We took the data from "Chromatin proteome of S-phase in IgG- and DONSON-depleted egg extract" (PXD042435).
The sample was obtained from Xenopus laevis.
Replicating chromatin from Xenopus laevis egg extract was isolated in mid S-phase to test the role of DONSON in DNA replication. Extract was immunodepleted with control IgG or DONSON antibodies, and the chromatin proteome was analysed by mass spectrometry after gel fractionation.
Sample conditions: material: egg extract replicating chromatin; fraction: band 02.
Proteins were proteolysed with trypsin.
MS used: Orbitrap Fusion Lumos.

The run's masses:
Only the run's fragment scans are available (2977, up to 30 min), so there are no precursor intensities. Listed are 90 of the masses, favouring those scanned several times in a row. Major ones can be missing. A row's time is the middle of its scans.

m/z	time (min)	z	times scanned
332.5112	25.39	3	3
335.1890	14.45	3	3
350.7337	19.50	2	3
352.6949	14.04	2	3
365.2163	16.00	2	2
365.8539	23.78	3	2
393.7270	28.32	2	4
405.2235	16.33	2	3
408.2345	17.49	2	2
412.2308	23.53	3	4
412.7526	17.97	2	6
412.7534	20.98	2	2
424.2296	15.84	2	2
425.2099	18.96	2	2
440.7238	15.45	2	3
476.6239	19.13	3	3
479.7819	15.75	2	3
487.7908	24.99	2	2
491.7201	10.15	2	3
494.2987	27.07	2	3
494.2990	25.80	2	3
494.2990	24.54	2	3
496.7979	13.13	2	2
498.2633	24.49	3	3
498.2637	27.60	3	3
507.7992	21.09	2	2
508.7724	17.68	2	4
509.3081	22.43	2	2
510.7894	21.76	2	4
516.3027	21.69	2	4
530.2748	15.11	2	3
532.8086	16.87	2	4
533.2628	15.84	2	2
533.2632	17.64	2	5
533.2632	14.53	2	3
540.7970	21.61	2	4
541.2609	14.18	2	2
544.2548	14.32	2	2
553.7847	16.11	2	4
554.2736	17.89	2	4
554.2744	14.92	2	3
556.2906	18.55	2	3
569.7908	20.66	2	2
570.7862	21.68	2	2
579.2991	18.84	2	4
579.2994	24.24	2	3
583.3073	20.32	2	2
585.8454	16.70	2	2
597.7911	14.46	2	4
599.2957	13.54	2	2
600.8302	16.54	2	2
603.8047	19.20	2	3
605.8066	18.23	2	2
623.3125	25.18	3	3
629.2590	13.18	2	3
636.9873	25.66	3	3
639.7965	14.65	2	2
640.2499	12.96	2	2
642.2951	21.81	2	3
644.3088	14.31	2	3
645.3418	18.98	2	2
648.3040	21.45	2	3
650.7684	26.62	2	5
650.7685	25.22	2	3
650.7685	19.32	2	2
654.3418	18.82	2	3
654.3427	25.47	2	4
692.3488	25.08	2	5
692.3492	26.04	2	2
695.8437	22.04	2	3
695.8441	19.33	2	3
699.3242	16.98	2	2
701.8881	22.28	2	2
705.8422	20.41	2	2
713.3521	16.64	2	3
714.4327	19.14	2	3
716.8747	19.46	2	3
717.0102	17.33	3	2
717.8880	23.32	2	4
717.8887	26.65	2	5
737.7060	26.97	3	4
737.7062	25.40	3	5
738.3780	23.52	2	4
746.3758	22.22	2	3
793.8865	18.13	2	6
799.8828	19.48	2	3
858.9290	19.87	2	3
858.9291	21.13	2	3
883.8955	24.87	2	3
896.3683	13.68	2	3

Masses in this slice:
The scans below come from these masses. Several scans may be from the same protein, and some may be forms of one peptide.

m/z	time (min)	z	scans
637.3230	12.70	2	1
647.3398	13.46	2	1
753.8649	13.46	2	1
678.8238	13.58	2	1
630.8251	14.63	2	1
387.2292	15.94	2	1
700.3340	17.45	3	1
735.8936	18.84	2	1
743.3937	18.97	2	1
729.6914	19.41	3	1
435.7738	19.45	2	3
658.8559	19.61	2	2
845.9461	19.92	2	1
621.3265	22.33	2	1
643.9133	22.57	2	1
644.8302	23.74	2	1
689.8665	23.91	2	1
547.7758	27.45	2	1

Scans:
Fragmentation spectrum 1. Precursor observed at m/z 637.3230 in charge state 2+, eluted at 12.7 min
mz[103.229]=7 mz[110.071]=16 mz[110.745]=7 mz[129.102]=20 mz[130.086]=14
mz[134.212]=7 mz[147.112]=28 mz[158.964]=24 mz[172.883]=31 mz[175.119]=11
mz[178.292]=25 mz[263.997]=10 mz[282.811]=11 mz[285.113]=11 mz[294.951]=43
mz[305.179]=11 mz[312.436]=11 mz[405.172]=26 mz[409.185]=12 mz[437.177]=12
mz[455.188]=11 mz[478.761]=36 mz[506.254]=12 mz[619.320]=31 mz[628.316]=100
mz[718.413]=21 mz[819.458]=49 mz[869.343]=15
Proposed sequence: ESTHTVLNSSAK
ID confidence: confident, 99%
Assigned peaks:
mz,ion
628.316,prec-H2O²⁺
819.458,y(8)
478.761,y(9)²⁺
147.112,y(1)
718.413,y(7)
129.102,y(1)-H2O
110.071,immonium H
130.086,y(1)-NH3
437.177,b(4)-H2O
506.254,y(5)
305.179,y(3)
455.188,b(4)

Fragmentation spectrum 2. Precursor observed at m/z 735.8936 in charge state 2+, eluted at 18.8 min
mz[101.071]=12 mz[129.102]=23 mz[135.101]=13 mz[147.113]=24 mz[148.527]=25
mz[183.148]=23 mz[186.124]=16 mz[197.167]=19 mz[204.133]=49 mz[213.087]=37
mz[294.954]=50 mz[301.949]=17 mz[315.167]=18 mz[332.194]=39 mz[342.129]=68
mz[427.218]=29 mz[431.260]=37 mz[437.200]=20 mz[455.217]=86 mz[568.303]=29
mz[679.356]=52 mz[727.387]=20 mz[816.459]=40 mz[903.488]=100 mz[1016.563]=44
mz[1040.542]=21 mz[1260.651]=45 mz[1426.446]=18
Proposed sequence: LPDEISGQTVVQGK
ID confidence: confident, 99%
Assigned peaks:
mz,ion
903.488,y(9)
455.217,b(4)
342.129,int PDE
679.356,y(13)²⁺
204.133,y(2)
1260.651,y(12)
1016.563,y(10)
816.459,y(8)
332.194,y(3)
213.087,int PD
431.260,y(4)
568.303,b(5)
427.218,a(4)
147.113,y(1)
129.102,y(1)-H2O
183.148,a(2)
1040.542,b(10)
437.200,b(4)-H2O
727.387,prec-NH3²⁺
315.167,y(3)-NH3
186.124,y(2)-H2O
101.071,immonium Q

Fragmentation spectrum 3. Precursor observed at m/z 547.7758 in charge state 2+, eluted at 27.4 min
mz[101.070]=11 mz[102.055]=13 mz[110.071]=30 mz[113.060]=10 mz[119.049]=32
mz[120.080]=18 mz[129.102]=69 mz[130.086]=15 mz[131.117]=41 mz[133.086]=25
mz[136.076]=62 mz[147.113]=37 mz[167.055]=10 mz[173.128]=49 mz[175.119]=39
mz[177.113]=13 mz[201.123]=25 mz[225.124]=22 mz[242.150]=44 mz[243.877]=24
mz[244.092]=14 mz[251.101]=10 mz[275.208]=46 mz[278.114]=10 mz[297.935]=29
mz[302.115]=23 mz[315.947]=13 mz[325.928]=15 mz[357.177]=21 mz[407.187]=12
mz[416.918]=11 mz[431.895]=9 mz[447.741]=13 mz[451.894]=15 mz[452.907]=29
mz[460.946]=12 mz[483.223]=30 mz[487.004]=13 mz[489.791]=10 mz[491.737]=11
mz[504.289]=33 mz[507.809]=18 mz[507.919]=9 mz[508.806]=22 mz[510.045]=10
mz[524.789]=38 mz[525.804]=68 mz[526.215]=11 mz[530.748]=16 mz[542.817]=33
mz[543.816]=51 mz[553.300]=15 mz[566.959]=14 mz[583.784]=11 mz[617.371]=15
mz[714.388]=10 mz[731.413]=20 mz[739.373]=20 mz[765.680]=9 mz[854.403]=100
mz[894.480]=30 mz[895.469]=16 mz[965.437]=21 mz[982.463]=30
Proposed sequence: unassigned
Part of the spectrum fits: IQDWYDKK, 2+, precursor 548.28. Ions: y(1) 147.113, b(2) 242.150, y(2) 275.208, b(3) 357.177, y(4) 553.300, y(5) 739.373, y(6) 854.403, y(7) 982.463

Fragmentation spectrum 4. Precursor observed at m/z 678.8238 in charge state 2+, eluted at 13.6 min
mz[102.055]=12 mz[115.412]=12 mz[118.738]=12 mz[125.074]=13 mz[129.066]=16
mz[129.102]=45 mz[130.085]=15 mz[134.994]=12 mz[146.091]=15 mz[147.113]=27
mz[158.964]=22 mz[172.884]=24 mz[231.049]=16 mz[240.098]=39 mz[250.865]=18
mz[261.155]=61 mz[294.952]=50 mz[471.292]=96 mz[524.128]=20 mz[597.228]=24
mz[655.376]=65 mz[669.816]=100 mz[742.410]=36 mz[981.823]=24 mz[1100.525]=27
Proposed sequence: QQENDSPSPLNK
ID confidence: confident, 99%
Assigned peaks:
mz,ion
669.816,prec-H2O²⁺
471.292,y(4)
655.376,y(6)
261.155,y(2)
129.102,y(1)-H2O
240.098,b(2)-NH3
742.410,y(7)
147.113,y(1)
1100.525,y(10)
597.228,b(5)-H2O
130.085,y(1)-NH3
102.055,immonium E

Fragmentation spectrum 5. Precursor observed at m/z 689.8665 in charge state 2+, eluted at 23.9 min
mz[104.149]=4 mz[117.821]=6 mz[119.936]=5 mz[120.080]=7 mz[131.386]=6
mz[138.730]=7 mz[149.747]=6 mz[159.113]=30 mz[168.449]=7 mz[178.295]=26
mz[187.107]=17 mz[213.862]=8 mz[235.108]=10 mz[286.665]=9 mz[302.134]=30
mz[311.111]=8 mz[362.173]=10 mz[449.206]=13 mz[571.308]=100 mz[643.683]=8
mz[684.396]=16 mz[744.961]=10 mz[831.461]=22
Proposed sequence: SVDFVFIPPETK
ID confidence: confident, 99%
Assigned peaks:
mz,ion
571.308,y(5)
302.134,b(3)
159.113,a(2)
831.461,y(7)
187.107,b(2)
684.396,y(6)
449.206,b(4)
362.173,int VDF
120.080,immonium F

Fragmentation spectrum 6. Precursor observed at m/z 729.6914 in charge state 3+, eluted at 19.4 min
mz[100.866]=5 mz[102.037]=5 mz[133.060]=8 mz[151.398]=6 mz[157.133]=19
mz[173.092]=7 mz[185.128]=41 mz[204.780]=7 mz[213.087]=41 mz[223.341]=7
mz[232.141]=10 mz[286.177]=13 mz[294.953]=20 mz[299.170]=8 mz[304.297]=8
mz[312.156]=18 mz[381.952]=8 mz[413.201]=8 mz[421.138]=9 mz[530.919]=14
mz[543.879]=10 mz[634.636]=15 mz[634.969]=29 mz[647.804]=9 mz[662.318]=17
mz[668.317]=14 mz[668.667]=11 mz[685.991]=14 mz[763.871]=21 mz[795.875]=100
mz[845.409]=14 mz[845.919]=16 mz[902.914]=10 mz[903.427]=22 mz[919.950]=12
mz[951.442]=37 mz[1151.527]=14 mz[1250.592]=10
Proposed sequence: LATPDVPENVAM(ox)EDKVTEGR
ID confidence: fairly confident, 90%
Assigned peaks:
mz,ion
795.875,y(14)²⁺
185.128,b(2)
213.087,int PD
951.442,y(17)²⁺
634.969,y(17)³⁺ M+1
763.871,y(14)-CH4SO²⁺
157.133,a(2)
312.156,int PDV
634.636,y(17)³⁺
668.317,y(18)³⁺
1151.527,y(10)
845.409,y(15)²⁺
286.177,b(3)
902.914,y(16)²⁺
1250.592,y(11)
232.141,y(2)
413.201,int TPDV
173.092,int AT

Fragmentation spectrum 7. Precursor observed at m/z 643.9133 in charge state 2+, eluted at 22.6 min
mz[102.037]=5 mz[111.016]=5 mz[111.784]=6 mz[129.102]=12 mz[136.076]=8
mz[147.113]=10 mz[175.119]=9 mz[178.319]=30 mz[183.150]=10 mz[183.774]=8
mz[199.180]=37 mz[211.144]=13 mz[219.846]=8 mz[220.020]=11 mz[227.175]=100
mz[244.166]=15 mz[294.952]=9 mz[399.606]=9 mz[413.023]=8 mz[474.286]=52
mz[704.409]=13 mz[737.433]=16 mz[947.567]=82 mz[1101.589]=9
Proposed sequence: LIIPLVVHSAPK
ID confidence: fairly confident, 90%
Assigned peaks:
mz,ion
227.175,b(2)
947.567,y(9)
474.286,y(9)²⁺
199.180,a(2)
737.433,y(7)
244.166,y(2)
211.144,int IP
129.102,y(1)-H2O
183.150,int IP-CO
147.113,y(1)

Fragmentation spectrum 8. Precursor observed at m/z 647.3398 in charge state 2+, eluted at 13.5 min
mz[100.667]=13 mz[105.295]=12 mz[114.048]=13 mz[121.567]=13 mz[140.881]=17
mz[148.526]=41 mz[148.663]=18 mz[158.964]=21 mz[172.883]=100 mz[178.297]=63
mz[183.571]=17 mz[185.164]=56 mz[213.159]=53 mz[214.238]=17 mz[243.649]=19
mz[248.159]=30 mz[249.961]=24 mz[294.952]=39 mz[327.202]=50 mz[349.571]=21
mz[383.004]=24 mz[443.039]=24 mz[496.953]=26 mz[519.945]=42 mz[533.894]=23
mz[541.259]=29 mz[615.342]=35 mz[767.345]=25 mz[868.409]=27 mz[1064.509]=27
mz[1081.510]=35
Proposed sequence: VLNVTKDM(ox)ETK
ID confidence: confident, 99%
Assigned peaks:
mz,ion
185.164,a(2)
213.159,b(2)
327.202,b(3)
1081.510,y(9)
248.159,y(2)
541.259,y(9)²⁺
868.409,y(7)
767.345,y(6)

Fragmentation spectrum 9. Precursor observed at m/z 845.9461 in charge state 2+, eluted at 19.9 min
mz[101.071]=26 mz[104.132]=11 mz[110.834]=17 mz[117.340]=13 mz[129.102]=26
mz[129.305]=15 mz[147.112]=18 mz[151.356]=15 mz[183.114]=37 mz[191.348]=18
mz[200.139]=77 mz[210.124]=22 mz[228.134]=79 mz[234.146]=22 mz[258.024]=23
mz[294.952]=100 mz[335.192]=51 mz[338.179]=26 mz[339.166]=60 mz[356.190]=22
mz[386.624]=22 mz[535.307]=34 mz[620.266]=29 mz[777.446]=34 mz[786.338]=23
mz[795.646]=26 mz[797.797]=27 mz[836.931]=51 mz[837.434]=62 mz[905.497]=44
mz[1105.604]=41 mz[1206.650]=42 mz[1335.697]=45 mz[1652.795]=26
Proposed sequence: QVQETSLQLETVTSK
ID confidence: confident, 99%
Assigned peaks:
mz,ion
228.134,b(2)
200.139,a(2)
837.434,prec-NH3²⁺
339.166,b(3)-NH3
836.931,prec-H2O²⁺
335.192,y(3)
1335.697,y(12)
905.497,y(8)
1206.650,y(11)
1105.604,y(10)
777.446,y(7)
535.307,y(5)
338.179,b(3)-H2O
101.071,a(1)
129.102,y(1)-H2O
210.124,b(2)-H2O
234.146,y(2)
356.190,b(3)
147.112,y(1)

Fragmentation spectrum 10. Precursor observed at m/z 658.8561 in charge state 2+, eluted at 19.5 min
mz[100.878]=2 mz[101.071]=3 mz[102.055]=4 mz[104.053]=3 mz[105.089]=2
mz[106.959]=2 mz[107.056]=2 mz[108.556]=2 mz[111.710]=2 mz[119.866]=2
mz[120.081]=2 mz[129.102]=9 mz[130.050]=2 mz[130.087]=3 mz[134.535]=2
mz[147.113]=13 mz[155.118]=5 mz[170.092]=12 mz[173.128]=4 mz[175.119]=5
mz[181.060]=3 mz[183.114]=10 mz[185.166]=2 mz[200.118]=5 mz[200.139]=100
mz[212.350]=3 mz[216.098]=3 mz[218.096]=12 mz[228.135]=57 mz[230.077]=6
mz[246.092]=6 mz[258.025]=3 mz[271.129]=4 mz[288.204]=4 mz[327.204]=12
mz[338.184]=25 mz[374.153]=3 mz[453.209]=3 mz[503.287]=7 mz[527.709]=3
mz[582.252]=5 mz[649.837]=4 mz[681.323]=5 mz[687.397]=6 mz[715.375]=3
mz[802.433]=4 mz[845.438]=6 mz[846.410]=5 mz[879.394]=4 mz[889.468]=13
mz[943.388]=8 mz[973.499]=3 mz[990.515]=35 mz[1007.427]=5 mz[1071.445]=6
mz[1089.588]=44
Proposed sequence: NIVTSDALQVEK
ID confidence: confident, 99%
Assigned peaks:
mz,ion
200.139,a(2)
228.135,b(2)
1089.588,y(10)
990.515,y(9)
889.468,y(8)
147.113,y(1)
327.204,b(3)
129.102,y(1)-H2O
503.287,y(4)
687.397,y(6)
802.433,y(7)
102.055,immonium E
101.071,immonium Q
973.499,y(9)-NH3
130.087,y(1)-NH3

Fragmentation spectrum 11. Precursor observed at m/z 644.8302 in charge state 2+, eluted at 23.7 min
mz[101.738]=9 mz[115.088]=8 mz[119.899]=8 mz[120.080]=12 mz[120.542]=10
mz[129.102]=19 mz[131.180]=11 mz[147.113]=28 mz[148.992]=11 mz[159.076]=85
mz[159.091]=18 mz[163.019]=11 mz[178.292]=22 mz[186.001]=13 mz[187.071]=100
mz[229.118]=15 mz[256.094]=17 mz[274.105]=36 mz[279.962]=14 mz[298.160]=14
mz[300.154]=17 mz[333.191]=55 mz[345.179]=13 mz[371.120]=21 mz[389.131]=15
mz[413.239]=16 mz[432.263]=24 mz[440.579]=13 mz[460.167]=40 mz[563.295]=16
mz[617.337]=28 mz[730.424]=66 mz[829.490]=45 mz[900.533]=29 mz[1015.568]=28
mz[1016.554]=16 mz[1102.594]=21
Proposed sequence: DASDAVLNAVWK
ID confidence: confident, 99%
Assigned peaks:
mz,ion
187.071,b(2)
159.076,a(2)
730.424,y(6)
333.191,y(2)
829.490,y(7)
460.167,b(5)
274.105,b(3)
900.533,y(8)
1015.568,y(9)
617.337,y(5)
147.113,y(1)
432.263,y(3)
371.120,b(4)-H2O
1102.594,y(10)
129.102,y(1)-H2O
159.091,immonium W
256.094,b(3)-H2O
389.131,b(4)

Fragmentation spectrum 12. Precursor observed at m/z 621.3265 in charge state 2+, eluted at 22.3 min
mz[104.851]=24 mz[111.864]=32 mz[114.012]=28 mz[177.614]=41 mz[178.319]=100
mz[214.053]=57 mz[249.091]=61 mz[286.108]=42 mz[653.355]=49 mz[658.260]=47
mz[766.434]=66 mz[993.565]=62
Proposed sequence: TM(ox)NLLEYTIK
ID confidence: fairly confident, 90%
Assigned peaks:
mz,ion
766.434,y(6)
993.565,y(8)
249.091,b(2)
653.355,y(5)

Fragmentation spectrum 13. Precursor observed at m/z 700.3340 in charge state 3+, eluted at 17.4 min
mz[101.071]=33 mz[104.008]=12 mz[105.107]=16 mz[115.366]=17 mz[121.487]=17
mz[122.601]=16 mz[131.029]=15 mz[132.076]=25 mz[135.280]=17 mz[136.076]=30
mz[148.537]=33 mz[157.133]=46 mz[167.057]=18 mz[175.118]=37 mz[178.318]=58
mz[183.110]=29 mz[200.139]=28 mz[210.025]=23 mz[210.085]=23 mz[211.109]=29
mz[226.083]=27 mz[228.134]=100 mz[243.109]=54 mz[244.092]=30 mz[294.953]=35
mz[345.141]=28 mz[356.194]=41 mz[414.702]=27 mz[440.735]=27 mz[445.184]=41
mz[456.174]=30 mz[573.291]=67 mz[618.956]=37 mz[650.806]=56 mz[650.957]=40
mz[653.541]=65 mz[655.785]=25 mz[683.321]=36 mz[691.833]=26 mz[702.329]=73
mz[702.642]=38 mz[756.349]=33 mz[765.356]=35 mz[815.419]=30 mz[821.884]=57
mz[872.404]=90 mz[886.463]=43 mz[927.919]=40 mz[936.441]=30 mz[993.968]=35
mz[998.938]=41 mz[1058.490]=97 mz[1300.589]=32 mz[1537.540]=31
Proposed sequence: INQTNEVNQGDALEHNFR
ID confidence: confident, 99%
Assigned peaks:
mz,ion
228.134,b(2)
1058.490,y(9)
872.404,y(15)²⁺
702.329,y(5)
573.291,y(4)
821.884,y(14)²⁺
650.806,y(11)²⁺
243.109,int NQ
886.463,y(7)
356.194,b(3)
927.919,y(16)-NH3²⁺
175.118,y(1)
101.071,immonium Q
756.349,y(13)-NH3²⁺
1300.589,y(11)
815.419,y(6)
936.441,y(16)²⁺
244.092,int NE
211.109,b(2)-NH3
200.139,a(2)
345.141,int TNE
226.083,int NE-H2O
691.833,y(12)-NH3²⁺

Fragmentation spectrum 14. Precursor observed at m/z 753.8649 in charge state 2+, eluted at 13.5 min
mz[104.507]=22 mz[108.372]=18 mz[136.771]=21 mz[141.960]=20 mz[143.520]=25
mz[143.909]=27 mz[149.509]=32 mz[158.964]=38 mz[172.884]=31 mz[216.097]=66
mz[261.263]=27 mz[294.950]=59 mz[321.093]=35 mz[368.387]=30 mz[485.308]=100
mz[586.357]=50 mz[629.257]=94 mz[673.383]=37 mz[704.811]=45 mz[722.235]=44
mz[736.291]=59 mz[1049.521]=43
Proposed sequence: TNNQSM(ox)AASTPLQK
ID confidence: fairly confident, 90%
Assigned peaks:
mz,ion
485.308,y(4)
216.097,b(2)
586.357,y(5)
1049.521,y(10)
673.383,y(6)

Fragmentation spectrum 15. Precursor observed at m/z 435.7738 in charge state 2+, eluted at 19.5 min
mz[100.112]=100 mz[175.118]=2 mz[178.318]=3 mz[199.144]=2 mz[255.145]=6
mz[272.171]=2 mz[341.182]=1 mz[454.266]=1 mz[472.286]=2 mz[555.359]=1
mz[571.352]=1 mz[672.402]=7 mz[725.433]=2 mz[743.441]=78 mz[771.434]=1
Proposed sequence: unassigned

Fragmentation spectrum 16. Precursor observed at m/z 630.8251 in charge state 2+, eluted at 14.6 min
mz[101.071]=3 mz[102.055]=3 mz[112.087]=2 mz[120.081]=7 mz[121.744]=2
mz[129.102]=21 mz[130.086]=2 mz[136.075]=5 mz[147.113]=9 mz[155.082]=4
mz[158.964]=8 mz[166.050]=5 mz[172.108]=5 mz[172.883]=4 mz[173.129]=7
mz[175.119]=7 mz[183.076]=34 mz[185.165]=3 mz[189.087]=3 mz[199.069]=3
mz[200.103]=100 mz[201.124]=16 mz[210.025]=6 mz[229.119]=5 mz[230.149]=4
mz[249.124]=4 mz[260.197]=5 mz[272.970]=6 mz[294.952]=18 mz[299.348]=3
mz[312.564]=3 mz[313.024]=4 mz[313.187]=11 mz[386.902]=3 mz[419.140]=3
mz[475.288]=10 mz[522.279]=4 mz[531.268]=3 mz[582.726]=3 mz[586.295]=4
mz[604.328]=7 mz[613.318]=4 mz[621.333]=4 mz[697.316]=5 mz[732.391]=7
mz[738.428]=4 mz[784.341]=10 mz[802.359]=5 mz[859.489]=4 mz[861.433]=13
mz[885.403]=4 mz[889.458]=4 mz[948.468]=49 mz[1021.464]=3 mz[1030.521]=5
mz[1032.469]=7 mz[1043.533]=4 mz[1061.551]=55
Proposed sequence: AQLSEQESQLK
ID confidence: confident, 99%
Assigned peaks:
mz,ion
200.103,b(2)
1061.551,y(9)
948.468,y(8)
183.076,b(2)-NH3
129.102,y(1)-H2O
201.124,int LS
861.433,y(7)
313.187,b(3)
475.288,y(4)
147.113,y(1)
732.391,y(6)
173.129,int LS-CO
604.328,y(5)
172.108,a(2)
260.197,y(2)
1043.533,y(9)-H2O
522.279,y(9)-H2O²⁺
586.295,y(10)-H2O²⁺
102.055,immonium E
101.071,immonium Q
130.086,y(1)-NH3

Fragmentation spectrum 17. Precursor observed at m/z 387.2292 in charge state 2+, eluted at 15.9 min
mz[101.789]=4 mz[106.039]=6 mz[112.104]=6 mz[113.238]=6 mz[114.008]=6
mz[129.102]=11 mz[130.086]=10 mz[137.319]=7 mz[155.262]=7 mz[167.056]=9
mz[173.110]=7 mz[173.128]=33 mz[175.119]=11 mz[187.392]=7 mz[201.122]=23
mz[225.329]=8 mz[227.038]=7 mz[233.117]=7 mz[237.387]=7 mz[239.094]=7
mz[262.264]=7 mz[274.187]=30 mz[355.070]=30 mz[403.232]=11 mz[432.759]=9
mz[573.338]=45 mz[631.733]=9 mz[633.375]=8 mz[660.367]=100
Proposed sequence: ISGIEVR
ID confidence: leaning, 80%
Not ruled out: another sequence or form, doubtful, 20%
Assigned peaks:
mz,ion
660.367,y(6)
573.338,y(5)
173.128,a(2)
274.187,y(2)
201.122,b(2)
175.119,y(1)
403.232,y(3)

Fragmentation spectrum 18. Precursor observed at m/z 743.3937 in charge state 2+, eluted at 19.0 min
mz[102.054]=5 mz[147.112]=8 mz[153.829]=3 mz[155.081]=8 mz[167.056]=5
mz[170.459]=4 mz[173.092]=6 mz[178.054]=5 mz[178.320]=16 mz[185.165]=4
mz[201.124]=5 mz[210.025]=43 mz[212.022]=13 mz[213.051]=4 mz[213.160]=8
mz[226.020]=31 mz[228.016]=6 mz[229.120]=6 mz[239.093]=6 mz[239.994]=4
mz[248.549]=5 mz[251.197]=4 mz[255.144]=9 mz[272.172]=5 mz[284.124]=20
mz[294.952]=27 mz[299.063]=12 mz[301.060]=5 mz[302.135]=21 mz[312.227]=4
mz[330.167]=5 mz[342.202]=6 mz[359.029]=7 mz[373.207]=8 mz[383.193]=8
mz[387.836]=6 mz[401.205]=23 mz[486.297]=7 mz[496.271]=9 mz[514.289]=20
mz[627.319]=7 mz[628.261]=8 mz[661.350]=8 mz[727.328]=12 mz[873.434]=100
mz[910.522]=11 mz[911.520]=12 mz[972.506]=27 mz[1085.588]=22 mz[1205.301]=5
Proposed sequence: ATEVLVPDSQEAVK
ID confidence: confident, 99%
Assigned peaks:
mz,ion
873.434,y(8)
972.506,y(9)
401.205,b(4)
1085.588,y(10)
302.135,b(3)
284.124,b(3)-H2O
514.289,b(5)
661.350,y(6)
383.193,b(4)-H2O
147.112,y(1)
155.081,b(2)-H2O
213.160,int VL
373.207,a(4)
628.261,int PDSQEA
486.297,a(5)
173.092,b(2)
342.202,int EVL
229.120,int EV
201.124,int EV-CO
102.054,immonium E
330.167,int TEV
312.227,int VLV
185.165,int VL-CO

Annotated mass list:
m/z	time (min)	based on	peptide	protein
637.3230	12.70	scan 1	ESTHTVLNSSAK	rif1.S
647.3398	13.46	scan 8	VLNVTKDM(ox)ETK	rif1.S
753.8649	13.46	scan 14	TNNQSM(ox)AASTPLQK	rif1.S
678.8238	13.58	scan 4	QQENDSPSPLNK	rif1.S
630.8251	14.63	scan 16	AQLSEQESQLK	numa1.S
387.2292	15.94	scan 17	ISGIEVR (uncertain)	rif1.S, if the peptide is right
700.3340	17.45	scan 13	INQTNEVNQGDALEHNFR	rif1.S
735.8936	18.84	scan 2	LPDEISGQTVVQGK	rif1.S
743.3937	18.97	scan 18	ATEVLVPDSQEAVK	rif1.S
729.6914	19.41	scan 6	LATPDVPENVAM(ox)EDKVTEGR	rif1.S
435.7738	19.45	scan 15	unknown	-
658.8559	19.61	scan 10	NIVTSDALQVEK	rif1.S
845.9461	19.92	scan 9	QVQETSLQLETVTSK	numa1.S
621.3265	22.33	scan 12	TM(ox)NLLEYTIK	rif1.S
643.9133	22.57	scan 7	LIIPLVVHSAPK	rif1.S
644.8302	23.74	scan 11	DASDAVLNAVWK	rif1.S
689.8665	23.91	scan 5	SVDFVFIPPETK	rif1.S
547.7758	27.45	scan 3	unknown	-

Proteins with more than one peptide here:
- Scans 1, 2, 4, 5, 6, 7, 8, 10, 11, 12, 13, 14 and 18: 13 peptides of replication Timing regulatory factor 1 S homeolog isoform X1 (rif1.S, A0A1L8EP28). These scans cover residues 189-200, 385-398, 491-502, 535-556, 660-677, 1049-1060, 1227-1240, 1633-1644, 1866-1879, 1905-1915, 1977-1996 and 2042-2053 of its 2326 residues. Scan 17 may belong here too.
- Scans 9 and 16: 2 peptides of Nuclear mitotic apparatus protein 1 S homeolog isoform X5 (numa1.S, A0A8J0U9W9). These scans cover residues 698-708 and 1623-1637 of its 2288 residues.